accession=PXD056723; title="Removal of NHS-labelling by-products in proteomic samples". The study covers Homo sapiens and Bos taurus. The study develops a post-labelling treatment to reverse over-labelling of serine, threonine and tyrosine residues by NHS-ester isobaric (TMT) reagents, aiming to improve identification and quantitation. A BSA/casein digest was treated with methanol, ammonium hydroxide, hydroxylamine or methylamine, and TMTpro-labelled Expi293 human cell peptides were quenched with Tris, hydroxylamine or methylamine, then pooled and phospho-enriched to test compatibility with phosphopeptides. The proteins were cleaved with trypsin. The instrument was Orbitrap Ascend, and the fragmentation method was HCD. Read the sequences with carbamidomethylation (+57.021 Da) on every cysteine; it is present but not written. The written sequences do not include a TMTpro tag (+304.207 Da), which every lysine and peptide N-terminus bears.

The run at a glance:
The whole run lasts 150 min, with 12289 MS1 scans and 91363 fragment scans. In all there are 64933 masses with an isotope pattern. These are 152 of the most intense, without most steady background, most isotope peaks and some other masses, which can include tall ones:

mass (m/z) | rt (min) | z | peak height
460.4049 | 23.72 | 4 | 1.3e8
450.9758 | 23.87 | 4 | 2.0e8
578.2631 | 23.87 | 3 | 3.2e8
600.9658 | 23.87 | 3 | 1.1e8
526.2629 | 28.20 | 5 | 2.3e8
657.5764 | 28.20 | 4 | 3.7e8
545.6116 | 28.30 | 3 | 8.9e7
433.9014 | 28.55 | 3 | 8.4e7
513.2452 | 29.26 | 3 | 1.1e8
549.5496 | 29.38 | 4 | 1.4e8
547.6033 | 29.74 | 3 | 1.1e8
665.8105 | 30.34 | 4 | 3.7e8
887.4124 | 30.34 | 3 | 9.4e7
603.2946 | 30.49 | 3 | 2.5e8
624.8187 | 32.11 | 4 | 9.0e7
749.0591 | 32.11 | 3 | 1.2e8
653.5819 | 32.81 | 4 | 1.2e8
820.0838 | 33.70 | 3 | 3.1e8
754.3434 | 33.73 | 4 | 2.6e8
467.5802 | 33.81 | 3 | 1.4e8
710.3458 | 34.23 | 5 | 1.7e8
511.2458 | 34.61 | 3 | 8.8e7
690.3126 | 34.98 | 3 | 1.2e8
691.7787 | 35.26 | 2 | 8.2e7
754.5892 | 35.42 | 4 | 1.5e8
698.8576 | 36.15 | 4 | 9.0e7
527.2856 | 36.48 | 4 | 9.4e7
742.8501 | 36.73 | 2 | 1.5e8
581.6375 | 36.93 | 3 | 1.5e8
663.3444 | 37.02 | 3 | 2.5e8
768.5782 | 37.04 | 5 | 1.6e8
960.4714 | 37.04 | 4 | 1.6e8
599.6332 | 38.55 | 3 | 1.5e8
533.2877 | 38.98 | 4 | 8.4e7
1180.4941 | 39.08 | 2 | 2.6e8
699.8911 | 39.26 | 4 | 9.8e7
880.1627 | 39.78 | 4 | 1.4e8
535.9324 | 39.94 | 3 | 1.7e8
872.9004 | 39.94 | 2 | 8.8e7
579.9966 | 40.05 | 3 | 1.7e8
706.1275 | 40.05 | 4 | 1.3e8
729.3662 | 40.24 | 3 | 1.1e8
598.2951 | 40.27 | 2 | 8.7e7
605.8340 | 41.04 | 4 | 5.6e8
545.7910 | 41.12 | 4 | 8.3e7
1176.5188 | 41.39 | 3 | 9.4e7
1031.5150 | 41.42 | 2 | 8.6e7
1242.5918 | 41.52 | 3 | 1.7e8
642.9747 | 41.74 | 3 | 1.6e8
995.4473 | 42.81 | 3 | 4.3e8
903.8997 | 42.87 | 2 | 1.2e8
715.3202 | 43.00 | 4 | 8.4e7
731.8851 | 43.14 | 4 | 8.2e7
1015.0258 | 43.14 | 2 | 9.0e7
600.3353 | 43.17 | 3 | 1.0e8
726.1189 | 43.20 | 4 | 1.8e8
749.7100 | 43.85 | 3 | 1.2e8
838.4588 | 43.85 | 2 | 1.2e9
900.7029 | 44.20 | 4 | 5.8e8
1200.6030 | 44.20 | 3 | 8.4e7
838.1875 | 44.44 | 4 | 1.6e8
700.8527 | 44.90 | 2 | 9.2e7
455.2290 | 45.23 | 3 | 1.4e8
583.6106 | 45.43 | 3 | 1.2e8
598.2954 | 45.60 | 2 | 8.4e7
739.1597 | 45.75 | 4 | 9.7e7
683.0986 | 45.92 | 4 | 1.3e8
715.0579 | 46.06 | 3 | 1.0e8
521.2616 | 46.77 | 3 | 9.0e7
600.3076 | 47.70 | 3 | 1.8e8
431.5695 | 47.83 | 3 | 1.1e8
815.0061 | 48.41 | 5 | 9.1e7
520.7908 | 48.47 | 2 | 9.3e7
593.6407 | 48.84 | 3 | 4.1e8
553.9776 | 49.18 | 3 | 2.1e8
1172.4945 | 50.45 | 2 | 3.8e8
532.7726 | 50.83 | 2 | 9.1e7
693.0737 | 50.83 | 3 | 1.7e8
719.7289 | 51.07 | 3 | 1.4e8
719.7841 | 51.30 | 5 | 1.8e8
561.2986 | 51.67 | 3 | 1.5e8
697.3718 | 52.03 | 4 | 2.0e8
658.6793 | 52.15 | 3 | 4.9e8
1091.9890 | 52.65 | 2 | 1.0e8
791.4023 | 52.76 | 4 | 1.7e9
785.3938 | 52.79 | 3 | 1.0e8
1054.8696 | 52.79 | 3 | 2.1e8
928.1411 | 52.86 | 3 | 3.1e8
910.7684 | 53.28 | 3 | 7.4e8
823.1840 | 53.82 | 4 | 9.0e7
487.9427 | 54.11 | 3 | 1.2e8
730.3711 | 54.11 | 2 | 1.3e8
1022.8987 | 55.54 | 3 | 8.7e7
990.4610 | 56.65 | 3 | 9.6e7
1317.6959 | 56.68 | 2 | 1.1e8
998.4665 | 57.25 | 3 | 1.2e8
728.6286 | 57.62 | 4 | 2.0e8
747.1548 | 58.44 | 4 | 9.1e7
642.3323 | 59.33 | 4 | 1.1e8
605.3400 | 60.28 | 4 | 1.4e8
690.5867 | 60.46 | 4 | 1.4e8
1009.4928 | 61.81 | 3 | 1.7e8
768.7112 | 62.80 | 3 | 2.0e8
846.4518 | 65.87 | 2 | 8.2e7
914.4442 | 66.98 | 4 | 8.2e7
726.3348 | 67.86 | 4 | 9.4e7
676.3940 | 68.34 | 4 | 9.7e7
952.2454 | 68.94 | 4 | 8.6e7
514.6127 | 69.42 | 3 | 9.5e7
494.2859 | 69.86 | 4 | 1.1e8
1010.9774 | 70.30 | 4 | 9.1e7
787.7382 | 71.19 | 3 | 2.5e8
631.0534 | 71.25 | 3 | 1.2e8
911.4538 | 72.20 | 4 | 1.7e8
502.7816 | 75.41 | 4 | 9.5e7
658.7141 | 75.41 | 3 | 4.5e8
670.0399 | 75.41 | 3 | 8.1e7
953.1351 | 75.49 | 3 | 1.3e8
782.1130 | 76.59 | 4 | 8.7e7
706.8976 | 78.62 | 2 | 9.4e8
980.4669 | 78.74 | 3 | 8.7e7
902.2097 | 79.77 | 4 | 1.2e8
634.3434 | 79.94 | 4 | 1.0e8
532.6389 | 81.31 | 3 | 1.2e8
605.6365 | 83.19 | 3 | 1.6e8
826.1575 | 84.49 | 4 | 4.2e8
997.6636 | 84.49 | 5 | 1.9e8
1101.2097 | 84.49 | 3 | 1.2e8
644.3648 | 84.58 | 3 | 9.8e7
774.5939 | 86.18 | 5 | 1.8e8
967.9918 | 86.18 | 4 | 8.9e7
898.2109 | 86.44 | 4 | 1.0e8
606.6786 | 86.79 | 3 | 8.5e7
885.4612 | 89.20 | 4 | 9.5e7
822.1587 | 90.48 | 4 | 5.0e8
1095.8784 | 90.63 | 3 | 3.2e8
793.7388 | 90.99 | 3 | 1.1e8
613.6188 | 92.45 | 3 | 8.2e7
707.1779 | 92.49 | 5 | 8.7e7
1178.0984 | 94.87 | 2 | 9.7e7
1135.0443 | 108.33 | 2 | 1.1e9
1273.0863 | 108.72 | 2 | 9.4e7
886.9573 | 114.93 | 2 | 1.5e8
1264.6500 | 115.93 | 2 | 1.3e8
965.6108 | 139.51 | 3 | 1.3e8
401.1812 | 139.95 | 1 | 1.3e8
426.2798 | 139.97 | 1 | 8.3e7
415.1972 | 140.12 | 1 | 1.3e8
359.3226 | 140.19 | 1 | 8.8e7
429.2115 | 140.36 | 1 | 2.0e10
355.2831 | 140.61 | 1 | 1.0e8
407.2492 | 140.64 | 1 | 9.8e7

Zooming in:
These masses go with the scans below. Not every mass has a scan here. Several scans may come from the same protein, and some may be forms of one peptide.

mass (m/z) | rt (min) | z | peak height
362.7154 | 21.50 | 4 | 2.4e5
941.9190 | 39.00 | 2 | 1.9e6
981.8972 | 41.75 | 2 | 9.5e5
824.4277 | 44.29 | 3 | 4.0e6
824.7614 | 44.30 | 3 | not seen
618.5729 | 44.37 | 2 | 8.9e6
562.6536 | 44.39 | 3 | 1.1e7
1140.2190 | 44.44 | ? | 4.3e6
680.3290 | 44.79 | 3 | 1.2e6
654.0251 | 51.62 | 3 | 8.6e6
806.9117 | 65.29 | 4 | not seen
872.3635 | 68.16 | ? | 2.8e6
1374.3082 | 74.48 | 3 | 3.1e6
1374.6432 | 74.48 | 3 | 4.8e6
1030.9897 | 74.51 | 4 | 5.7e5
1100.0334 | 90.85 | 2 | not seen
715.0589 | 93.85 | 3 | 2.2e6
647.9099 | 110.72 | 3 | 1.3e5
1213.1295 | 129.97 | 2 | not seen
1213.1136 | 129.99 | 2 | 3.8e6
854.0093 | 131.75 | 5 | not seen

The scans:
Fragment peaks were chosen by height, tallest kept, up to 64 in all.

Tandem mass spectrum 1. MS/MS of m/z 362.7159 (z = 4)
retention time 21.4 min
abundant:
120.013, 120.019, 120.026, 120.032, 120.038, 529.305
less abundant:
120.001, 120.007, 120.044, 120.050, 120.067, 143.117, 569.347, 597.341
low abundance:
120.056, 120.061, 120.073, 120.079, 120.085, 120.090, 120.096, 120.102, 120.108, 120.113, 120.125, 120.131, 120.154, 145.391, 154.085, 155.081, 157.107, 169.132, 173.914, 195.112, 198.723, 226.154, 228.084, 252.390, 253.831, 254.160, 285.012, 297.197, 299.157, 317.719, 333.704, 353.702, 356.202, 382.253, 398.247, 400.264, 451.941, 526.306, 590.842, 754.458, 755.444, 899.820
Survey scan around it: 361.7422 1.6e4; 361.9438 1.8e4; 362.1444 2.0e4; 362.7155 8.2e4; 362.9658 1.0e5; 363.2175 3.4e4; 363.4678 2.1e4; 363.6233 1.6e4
Fragment ions: -
Matches: none found

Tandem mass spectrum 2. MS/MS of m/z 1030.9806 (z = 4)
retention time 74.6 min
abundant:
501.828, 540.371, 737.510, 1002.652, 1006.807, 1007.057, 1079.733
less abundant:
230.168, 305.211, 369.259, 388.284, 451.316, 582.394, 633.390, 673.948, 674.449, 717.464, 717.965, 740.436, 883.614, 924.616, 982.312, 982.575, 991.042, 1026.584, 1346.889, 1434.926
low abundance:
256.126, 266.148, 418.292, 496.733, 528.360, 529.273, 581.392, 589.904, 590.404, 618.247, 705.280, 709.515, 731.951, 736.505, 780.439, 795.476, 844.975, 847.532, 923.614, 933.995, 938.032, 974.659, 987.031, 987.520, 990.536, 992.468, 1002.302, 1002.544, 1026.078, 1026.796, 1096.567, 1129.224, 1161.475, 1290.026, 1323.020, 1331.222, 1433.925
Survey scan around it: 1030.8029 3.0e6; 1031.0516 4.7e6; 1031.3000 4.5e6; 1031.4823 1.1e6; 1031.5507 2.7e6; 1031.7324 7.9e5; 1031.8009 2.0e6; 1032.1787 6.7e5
Fragment ions:
  451.316 y1
  883.614 y2
  740.436 y7++
  933.995 y10++
  990.536 y11++
  1161.475 b7
  992.468 b6-H3PO4
  305.211 tag ion
  991.042 y11++ isotope
Matches:
1. SIS(ph)CEEATCSDTSESILEEEPQENQKK: 0.60
2. S(ph)ISCEEATCSDTSESILEEEPQENQKK: 0.25
Positional isomers that this scan does not fully resolve.

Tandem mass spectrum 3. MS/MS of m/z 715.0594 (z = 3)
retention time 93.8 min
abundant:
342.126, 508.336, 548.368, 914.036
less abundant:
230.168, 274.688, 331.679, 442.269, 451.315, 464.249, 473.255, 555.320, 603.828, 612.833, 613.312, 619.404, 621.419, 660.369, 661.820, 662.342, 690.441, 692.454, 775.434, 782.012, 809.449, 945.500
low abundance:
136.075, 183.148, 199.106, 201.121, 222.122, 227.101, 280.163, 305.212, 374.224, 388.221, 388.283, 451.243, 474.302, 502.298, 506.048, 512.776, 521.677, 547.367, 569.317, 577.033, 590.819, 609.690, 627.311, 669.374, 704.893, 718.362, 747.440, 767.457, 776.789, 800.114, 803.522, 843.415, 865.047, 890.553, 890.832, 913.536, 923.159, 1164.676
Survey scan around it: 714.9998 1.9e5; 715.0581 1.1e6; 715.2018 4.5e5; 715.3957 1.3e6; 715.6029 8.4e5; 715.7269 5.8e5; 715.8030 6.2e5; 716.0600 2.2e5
Fragment ions:
  451.315 y1
  548.368 y2
  274.688 y2++
  619.404 y3
  690.441 y4
  803.522 y5
  890.553 y6
  442.269 b1
  331.679 b3++
  775.434 b4
  388.221 b4++
  627.311 b8++
  945.500 b6-H3PO4
  473.255 b6-H3PO4++
  661.820 b9-H2O++
  718.362 b10-H2O++
  747.440 a4
  136.075 imm(Y)
  305.212 tag ion
Matches:
1. HYGITS(ph)PISLAAPK: 0.90
2. HYGIT(ph)SPISLAAPK: 0.10
Positional isomers that this scan does not fully resolve.

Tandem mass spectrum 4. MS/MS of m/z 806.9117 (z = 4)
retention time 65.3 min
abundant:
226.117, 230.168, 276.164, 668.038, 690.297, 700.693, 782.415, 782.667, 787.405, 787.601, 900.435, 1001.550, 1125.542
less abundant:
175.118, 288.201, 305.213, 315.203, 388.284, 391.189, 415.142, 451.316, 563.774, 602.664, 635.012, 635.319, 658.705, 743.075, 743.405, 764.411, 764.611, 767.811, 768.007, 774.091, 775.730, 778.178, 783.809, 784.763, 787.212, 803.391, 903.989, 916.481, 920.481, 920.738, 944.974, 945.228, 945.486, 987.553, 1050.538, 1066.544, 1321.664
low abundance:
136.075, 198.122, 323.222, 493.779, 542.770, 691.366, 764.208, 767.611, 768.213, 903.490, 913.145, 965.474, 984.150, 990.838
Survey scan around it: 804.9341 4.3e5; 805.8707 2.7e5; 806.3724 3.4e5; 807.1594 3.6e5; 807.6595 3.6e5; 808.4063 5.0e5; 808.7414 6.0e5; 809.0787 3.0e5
Fragment ions:
  175.118 y1
  276.164 y2
  391.189 y3
  690.297 y6
  803.391 y7
  900.435 y8
  1125.542 y10
  1321.664 y12
  542.770 b6++
  635.319 b10+++
  1050.538 b12++
  700.693 b12+++
  775.730 b14+++
  945.486 b19+++
  315.203 b3-H3PO4++
  493.779 b6-H3PO4++
  903.490 b10-H3PO4++
  1001.550 b12-H3PO4++
  782.415 precursor-H3PO4++++
  198.122 PQ-CO internal
  226.117 PQ internal
  415.142 PSDD internal
  305.213 tag ion
  782.667 precursor-H3PO4++++ isotope
  903.989 b10-H3PO4++ isotope
Matches:
1. RVS(ph)EVEEEKEPVPQPLPSDDTR: 0.90

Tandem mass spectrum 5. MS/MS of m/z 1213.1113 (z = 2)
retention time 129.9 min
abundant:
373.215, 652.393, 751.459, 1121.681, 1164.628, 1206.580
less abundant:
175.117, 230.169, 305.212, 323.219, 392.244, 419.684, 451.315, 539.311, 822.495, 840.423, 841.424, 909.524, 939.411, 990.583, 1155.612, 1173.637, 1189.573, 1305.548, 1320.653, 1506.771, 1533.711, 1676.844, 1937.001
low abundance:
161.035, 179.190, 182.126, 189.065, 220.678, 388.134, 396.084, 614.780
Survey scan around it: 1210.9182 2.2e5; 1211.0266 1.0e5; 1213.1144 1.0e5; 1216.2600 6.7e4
Fragment ions:
  175.117 y1
  373.215 y3
  392.244 b1
  539.311 b2
  652.393 b3
  751.459 b4
  822.495 b5
  909.524 b6
  1121.681 b8
  840.423 y8-H3PO4
  1206.580 y12-H3PO4
  990.583 b7-H2O
  305.212 tag ion
Matches:
1. SFLVASVLPGPDGNINS(ph)PTR: 0.98

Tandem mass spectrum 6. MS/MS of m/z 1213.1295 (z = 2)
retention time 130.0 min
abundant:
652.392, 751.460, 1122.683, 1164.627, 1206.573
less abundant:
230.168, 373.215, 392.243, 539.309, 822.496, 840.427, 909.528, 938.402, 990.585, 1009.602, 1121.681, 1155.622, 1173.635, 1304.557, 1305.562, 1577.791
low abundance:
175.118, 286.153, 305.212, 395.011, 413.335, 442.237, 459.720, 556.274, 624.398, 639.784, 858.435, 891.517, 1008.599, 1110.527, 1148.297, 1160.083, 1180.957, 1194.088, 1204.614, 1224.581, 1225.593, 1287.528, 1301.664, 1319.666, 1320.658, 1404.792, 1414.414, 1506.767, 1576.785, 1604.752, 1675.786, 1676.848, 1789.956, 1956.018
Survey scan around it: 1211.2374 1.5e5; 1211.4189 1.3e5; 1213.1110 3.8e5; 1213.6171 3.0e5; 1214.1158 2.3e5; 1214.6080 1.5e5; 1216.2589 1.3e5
Same precursor as scan 5 and at about the same time. Recurring here: that scan's b2, b3, b4, b5, b6, b8, y1 and y3.
Fragment ions:
  175.118 y1
  373.215 y3
  938.402 y8
  1304.557 y12
  392.243 b1
  539.309 b2
  652.392 b3
  751.460 b4
  822.496 b5
  909.528 b6
  1008.599 b7
  1121.681 b8
  442.237 y4-H3PO4
  556.274 y5-H3PO4
  840.427 y8-H3PO4
  1206.573 y12-H3PO4
  1287.528 y12-NH3
  1319.666 y13-H3PO4
  1576.785 y16-H3PO4
  891.517 b6-H2O
  990.585 b7-H2O
  624.398 a3
  305.212 tag ion
  1009.602 b7 isotope
  1122.683 b8 isotope
  1305.562 y12 isotope
  1320.658 y13-H3PO4 isotope
Matches:
1. SFLVASVLPGPDGNINS(ph)PTR: 0.90

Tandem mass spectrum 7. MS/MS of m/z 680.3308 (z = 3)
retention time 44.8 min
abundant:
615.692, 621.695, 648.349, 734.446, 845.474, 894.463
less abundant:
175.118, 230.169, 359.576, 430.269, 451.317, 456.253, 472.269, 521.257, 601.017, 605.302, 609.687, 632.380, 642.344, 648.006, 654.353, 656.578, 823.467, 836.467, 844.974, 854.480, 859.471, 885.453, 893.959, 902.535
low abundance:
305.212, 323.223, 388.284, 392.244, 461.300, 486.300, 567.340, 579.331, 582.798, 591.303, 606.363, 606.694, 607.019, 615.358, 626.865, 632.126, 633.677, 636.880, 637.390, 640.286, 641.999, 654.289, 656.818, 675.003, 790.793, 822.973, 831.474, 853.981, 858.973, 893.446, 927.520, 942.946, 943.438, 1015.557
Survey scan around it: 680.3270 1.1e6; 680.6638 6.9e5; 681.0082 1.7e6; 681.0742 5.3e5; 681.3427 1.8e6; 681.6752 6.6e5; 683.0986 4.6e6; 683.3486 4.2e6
Fragment ions:
  175.118 y1
  486.300 y4
  927.520 y8
  648.349 y12++
  305.212 tag ion
Matches:
1. NS(ph)TGSGHSAQELPTIR: 0.20
2. RAQPS(ph)TESAVCHRR: 0.15
3. NSTGSGHS(ph)AQELPTIR: 0.15
4. NSTGS(ph)GHSAQELPTIR: 0.05
5. none of these: 0.45

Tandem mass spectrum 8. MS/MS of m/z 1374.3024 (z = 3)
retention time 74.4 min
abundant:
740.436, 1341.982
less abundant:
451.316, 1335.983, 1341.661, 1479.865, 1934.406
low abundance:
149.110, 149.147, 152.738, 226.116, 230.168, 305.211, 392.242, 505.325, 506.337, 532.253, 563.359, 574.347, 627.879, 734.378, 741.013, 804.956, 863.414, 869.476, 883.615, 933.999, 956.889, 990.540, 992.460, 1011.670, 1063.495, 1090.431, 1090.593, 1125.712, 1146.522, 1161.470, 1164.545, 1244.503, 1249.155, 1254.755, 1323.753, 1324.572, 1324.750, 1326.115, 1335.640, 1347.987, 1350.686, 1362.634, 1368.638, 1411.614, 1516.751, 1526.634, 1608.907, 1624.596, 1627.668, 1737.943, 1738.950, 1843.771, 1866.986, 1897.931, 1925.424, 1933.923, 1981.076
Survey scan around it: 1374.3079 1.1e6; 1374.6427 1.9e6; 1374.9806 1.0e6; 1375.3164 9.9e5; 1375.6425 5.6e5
Fragment ions:
  451.316 y1
  883.615 y2
  1011.670 y3
  506.337 y3++
  1125.712 y4
  563.359 y4++
  1254.755 y5
  627.879 y5++
  1479.865 y7
  740.436 y7++
  1608.907 y8
  804.956 y8++
  1737.943 y9
  869.476 y9++
  1866.986 y10
  933.999 y10++
  990.540 y11++
  1090.593 y13++
  1249.155 y16++
  392.242 b1
  505.325 b2
  1090.431 b6
  1161.470 b7
  1624.596 b11
  574.347 b3-H3PO4
  734.378 b4-H3PO4
  863.414 b5-H3PO4
  992.460 b6-H3PO4
  1063.495 b7-H3PO4
  1164.545 b8-H3PO4
  1244.503 b8-H2O
  1324.572 b9-H3PO4
  1526.634 b11-H3PO4
  1627.668 b12-H3PO4
  1368.638 precursor-NH3+++
  226.116 PQ internal
  305.211 tag ion
  1738.950 y9 isotope
Matches:
1. SIS(ph)CEEATCSDTSESILEEEPQENQKK: 0.99

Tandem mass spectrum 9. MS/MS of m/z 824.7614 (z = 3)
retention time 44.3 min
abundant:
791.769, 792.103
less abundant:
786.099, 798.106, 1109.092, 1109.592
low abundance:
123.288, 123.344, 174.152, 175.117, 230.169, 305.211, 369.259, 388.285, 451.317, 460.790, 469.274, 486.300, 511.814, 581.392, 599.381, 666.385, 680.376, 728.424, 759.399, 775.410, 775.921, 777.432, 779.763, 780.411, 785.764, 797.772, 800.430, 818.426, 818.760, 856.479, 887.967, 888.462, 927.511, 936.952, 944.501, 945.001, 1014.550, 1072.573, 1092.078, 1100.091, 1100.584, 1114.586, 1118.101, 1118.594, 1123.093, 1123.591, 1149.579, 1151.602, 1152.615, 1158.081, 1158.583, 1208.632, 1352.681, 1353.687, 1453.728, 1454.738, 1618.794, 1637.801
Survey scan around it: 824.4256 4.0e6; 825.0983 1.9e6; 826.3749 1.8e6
Fragment ions:
  175.117 y1
  486.300 y4
  599.381 y5
  728.424 y6
  856.479 y7
  927.511 y8
  1014.550 y9
  1151.602 y10
  1208.632 y11
  1352.681 y13
  1453.728 y14
  369.259 b1++
  936.952 b12++
  469.274 y4-NH3
  460.790 b3-H3PO4++
  680.376 b8-H3PO4++
  887.967 b12-H3PO4++
  944.501 b13-H3PO4++
  1100.091 b16-H3PO4++
  791.769 precursor-H3PO4+++
  818.426 precursor-H2O+++
  818.760 precursor-NH3+++
  305.211 tag ion
  792.103 precursor-H3PO4+++ isotope
  888.462 b12-H3PO4++ isotope
  945.001 b13-H3PO4++ isotope
  1100.584 b16-H3PO4++ isotope
  1152.615 y10 isotope
  1353.687 y13 isotope
  1454.738 y14 isotope
Matches:
1. KNS(ph)TGSGHSAQELPTIR via the M+1 peak: 0.98

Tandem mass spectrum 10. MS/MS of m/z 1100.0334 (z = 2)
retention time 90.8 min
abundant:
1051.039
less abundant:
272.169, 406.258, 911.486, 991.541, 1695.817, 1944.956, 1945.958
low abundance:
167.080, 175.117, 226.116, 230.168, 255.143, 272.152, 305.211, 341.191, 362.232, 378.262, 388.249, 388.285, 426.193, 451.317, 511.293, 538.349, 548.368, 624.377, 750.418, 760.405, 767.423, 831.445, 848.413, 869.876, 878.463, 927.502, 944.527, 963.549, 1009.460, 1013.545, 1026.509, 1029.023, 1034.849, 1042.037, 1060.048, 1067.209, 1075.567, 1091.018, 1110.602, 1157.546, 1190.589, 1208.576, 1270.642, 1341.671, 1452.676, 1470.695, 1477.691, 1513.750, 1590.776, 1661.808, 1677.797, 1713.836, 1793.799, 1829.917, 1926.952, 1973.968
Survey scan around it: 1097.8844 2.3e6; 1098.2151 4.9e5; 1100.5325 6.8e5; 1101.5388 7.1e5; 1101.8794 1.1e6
Fragment ions:
  175.117 y1
  272.169 y2
  1009.460 y9
  1793.799 y16
  406.258 b1
  760.405 b4
  831.445 b5
  944.527 b6
  1075.567 b7
  1190.589 b8
  1477.691 b11
  1590.776 b12
  1661.808 b13
  255.143 y2-NH3
  341.191 y3-H3PO4
  511.293 y5-H3PO4
  624.377 y6-H3PO4
  911.486 y9-H3PO4
  1026.509 y10-H3PO4
  1157.546 y11-H3PO4
  1270.642 y12-H3PO4
  1341.671 y13-H3PO4
  1470.695 y14-H3PO4
  1695.817 y16-H3PO4
  848.413 y16-H3PO4++
  927.502 b6-NH3
  1829.917 b15-H3PO4
  1926.952 b16-H3PO4
  378.262 a1
  1051.039 precursor-H3PO4++
  1091.018 precursor-H2O++
  226.116 PQ internal
  426.193 PQEA internal
  305.211 tag ion
Matches:
1. TPQEAIMDGTEIAVS(ph)PR: 0.99

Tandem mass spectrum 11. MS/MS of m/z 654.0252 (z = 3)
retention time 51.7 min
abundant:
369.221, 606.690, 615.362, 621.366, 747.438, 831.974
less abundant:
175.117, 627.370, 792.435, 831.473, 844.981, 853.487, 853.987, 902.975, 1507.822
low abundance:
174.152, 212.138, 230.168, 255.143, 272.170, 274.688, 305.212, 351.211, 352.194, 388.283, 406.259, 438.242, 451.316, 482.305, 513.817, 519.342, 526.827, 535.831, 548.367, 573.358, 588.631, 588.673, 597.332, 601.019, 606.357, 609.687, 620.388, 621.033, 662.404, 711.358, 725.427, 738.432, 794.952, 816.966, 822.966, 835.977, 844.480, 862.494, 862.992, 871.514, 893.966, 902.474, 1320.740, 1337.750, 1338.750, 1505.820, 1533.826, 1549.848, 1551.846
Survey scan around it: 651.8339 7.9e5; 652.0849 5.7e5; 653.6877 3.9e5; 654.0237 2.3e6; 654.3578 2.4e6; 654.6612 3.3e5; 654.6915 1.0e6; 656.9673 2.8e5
Fragment ions:
  175.117 y1
  272.170 y2
  369.221 y3
  406.259 b1
  519.342 b2
  620.388 b3
  792.435 b5
  662.404 b7++
  255.143 y2-NH3
  351.211 y3-H2O
  352.194 y3-NH3
  438.242 y4-H3PO4
  535.831 y7-H3PO4++
  747.438 b9-H3PO4++
  621.366 precursor-H3PO4+++
  305.212 tag ion
Matches:
1. TLTGDVKTS(ph)PPR: 0.98

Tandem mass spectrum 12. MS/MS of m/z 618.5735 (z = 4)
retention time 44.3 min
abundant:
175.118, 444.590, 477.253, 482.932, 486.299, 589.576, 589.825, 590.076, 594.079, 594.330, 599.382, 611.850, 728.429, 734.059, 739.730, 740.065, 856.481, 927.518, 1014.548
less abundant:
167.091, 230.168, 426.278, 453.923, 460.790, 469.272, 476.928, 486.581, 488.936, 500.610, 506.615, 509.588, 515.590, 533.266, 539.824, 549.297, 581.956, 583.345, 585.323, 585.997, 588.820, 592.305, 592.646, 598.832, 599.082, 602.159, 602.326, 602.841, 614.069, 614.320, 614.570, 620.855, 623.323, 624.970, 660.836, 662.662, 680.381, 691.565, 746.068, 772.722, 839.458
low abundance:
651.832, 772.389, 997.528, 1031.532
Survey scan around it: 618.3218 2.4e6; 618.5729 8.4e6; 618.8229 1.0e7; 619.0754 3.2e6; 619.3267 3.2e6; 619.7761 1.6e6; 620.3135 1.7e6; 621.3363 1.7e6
Fragment ions:
  175.118 y1
  486.299 y4
  599.382 y5
  728.429 y6
  856.481 y7
  927.518 y8
  1014.548 y9
  426.278 b2++
  660.836 b7++
  486.581 b8+++
  515.590 b9+++
  581.956 b11+++
  624.970 b12+++
  662.662 b13+++
  469.272 y4-NH3
  839.458 y7-NH3
  997.528 y9-NH3
  460.790 b3-H3PO4++
  539.824 b5-H3PO4++
  583.345 b6-H3PO4++
  623.323 b6-H2O++
  611.850 b7-H3PO4++
  651.832 b7-H2O++
  680.381 b8-H3PO4++
  594.079 precursor-H3PO4++++
  614.069 precursor-H2O++++
  614.320 precursor-NH3++++
  594.330 precursor-H3PO4++++ isotope
  614.570 precursor-NH3++++ isotope
Matches:
1. KNS(ph)TGSGHSAQELPTIR: 0.95

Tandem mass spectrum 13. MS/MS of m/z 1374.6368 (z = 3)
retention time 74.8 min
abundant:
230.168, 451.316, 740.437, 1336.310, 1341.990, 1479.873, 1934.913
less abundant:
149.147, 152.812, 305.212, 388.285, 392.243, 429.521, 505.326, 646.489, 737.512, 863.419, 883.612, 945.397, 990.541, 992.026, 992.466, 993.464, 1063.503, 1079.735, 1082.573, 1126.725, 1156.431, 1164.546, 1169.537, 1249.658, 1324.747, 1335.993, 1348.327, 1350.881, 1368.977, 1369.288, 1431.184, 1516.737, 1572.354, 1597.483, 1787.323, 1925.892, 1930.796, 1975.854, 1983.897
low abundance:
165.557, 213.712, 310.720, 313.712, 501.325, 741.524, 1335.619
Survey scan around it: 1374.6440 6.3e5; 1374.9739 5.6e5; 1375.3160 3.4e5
Fragment ions:
  451.316 y1
  883.612 y2
  1479.873 y7
  740.437 y7++
  990.541 y11++
  392.243 b1
  505.326 b2
  863.419 b5-H3PO4
  992.466 b6-H3PO4
  1063.503 b7-H3PO4
  1164.546 b8-H3PO4
  1930.796 b15-H3PO4
  305.212 tag ion
  993.464 b6-H3PO4 isotope
Matches:
1. SIS(ph)CEEATCSDTSESILEEEPQENQKK via the M+1 peak: 0.90

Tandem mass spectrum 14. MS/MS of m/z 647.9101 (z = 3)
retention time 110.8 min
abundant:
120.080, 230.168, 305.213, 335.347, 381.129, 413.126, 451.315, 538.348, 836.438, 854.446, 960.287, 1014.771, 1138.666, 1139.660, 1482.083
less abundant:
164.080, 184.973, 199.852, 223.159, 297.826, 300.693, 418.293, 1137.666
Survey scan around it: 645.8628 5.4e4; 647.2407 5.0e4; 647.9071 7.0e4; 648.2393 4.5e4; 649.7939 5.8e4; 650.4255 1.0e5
Fragment ions: -
Matches: unidentified

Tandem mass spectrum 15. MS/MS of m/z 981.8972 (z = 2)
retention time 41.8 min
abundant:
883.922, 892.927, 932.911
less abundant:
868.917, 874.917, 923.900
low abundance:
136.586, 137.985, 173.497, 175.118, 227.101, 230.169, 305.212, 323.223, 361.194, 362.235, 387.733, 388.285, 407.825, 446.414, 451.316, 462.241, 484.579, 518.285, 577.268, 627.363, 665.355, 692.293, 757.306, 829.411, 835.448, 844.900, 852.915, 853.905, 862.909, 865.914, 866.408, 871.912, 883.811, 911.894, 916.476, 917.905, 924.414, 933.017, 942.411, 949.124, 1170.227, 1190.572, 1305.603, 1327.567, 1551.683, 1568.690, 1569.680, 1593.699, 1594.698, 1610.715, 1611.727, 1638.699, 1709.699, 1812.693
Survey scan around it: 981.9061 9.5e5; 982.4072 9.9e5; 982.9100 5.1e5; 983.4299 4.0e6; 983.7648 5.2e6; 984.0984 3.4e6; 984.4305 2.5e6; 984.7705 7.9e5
Fragment ions:
  175.118 y1
  361.194 y2
  462.241 y3
  577.268 y4
  692.293 y5
  362.235 b1
  518.285 b3-H3PO4
  665.355 b4-H3PO4
  932.911 precursor-H3PO4++
  305.212 tag ion
Matches:
1. GS(ph)SFQS(ph)GRDDTWR: 0.55
2. GSS(ph)FQS(ph)GRDDTWR: 0.40
Positional isomers that this scan does not fully resolve.

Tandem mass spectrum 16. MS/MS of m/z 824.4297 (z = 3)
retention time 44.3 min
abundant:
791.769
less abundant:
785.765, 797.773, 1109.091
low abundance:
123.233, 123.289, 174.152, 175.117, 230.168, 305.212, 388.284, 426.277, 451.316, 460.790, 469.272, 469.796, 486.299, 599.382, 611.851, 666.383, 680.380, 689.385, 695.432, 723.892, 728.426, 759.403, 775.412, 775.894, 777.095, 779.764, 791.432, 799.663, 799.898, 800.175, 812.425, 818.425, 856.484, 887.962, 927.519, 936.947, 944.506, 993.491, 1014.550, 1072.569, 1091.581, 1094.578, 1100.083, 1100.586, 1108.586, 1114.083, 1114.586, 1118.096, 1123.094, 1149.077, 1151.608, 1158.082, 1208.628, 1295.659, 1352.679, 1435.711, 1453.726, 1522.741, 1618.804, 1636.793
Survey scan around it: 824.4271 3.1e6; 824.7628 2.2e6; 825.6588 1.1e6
The same neutral mass as scan 12, at another charge and at about the same time. Shared peaks include scan 12's b2++, y1, y4, y5, y6, y7, y8 and y9.
Fragment ions:
  175.117 y1
  486.299 y4
  599.382 y5
  728.426 y6
  856.484 y7
  927.519 y8
  1014.550 y9
  1151.608 y10
  1208.628 y11
  1295.659 y12
  1352.679 y13
  1453.726 y14
  426.277 b2++
  936.947 b12++
  993.491 b13++
  1149.077 b16++
  469.272 y4-NH3
  1435.711 y14-H2O
  1522.741 y15-H3PO4
  1636.793 y16-H3PO4
  460.790 b3-H3PO4++
  611.851 b7-H3PO4++
  680.380 b8-H3PO4++
  723.892 b9-H3PO4++
  887.962 b12-H3PO4++
  944.506 b13-H3PO4++
  791.769 precursor-H3PO4+++
  818.425 precursor-H2O+++
  305.212 tag ion
Matches:
1. KNS(ph)TGSGHSAQELPTIR: 0.90
2. KNST(ph)GSGHSAQELPTIR: 0.05
Positional isomers that this scan does not fully resolve.

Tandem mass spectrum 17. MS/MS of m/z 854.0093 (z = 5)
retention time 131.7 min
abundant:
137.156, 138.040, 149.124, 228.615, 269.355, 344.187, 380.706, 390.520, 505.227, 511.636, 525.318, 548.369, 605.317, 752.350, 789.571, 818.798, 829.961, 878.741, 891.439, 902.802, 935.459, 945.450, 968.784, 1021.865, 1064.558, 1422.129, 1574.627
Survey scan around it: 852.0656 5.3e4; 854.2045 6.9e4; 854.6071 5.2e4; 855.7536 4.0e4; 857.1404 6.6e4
Fragment ions: -
Matches: unassigned

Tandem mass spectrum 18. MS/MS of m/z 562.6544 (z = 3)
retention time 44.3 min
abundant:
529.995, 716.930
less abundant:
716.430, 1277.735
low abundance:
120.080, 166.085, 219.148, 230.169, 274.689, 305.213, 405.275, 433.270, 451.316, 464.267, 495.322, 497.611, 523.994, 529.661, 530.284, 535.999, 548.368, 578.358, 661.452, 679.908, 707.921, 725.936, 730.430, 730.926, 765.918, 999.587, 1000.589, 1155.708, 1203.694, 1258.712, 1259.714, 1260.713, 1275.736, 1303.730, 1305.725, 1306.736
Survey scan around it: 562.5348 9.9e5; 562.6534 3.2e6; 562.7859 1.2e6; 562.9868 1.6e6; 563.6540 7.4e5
Fragment ions:
  451.316 y1
  548.368 y2
  274.689 y2++
  661.452 y3
  495.322 y6++
  433.270 b1
  1155.708 y8-H3PO4
  578.358 y8-H3PO4++
  464.267 b6-H3PO4++
  405.275 a1
  529.995 precursor-H3PO4+++
  305.213 tag ion
Matches:
1. QPS(ph)ATRLPK: 0.95

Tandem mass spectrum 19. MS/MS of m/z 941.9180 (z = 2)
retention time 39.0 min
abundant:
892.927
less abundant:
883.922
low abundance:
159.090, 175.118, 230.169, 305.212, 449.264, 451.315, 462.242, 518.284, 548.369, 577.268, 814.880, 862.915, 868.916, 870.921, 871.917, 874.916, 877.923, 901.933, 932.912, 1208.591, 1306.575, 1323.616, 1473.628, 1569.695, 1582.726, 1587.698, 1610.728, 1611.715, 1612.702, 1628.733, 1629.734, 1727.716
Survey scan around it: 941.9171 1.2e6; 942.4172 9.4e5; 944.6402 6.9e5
Fragment ions:
  175.118 y1
  462.242 y3
  577.268 y4
  449.264 b2
  1306.575 b9
  518.284 b3-H3PO4
  1208.591 b9-H3PO4
  1323.616 b10-H3PO4
  1610.728 b12-H3PO4
  892.927 precursor-H3PO4++
  932.912 precursor-H2O++
  159.090 imm(W)
  305.212 tag ion
Matches:
1. GSS(ph)FQSGRDDTWR: 0.50
2. GSSFQS(ph)GRDDTWR: 0.40
Positional isomers that this scan does not fully resolve.

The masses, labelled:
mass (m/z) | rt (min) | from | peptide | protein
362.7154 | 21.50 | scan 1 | unlabelled | -
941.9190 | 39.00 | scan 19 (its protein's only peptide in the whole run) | GSS(ph)FQSGRDDTWR (site uncertain) | EXOC2 (rests on one peptide)
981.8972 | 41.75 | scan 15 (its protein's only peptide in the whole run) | GS(ph)SFQS(ph)GRDDTWR (site uncertain) | EXOC2 (rests on one peptide)
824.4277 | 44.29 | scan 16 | KNS(ph)TGSGHSAQELPTIR (site uncertain) | URI1
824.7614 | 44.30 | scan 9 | KNS(ph)TGSGHSAQELPTIR via the M+1 peak | URI1
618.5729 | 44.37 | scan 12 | KNS(ph)TGSGHSAQELPTIR | URI1
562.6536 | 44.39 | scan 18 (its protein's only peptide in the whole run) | QPS(ph)ATRLPK | MZT2A (or a close relative) (rests on one peptide)
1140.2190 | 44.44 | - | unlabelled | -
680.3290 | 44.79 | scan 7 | NS(ph)TGSGHSAQELPTIR (only a guess) | URI1, if the peptide is right
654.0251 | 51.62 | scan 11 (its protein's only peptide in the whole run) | TLTGDVKTS(ph)PPR | AKTIP (rests on one peptide)
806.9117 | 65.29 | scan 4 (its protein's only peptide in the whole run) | RVS(ph)EVEEEKEPVPQPLPSDDTR | SART1 (rests on one peptide)
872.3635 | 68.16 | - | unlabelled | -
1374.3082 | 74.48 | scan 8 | SIS(ph)CEEATCSDTSESILEEEPQENQKK | URI1
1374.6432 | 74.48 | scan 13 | SIS(ph)CEEATCSDTSESILEEEPQENQKK via the M+1 peak | URI1
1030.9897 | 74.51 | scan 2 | SIS(ph)CEEATCSDTSESILEEEPQENQKK (site uncertain) | URI1
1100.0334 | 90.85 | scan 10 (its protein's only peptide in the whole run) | TPQEAIMDGTEIAVS(ph)PR | RING1 (rests on one peptide)
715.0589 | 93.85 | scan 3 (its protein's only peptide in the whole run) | HYGITS(ph)PISLAAPK (site uncertain) | PAPOLA (rests on one peptide)
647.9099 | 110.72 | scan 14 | unlabelled | -
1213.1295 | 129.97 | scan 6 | SFLVASVLPGPDGNINS(ph)PTR | POGZ
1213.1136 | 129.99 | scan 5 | SFLVASVLPGPDGNINS(ph)PTR | POGZ
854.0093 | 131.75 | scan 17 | unlabelled | -

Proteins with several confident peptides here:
- Scans 2, 8, 9, 12, 13 and 16: 2 peptides of Unconventional prefoldin RPB5 interactor 1 (URI1, O94763). These scans cover residues 370-386 and 440-466 of its 535 residues. Scan 7 may belong here too.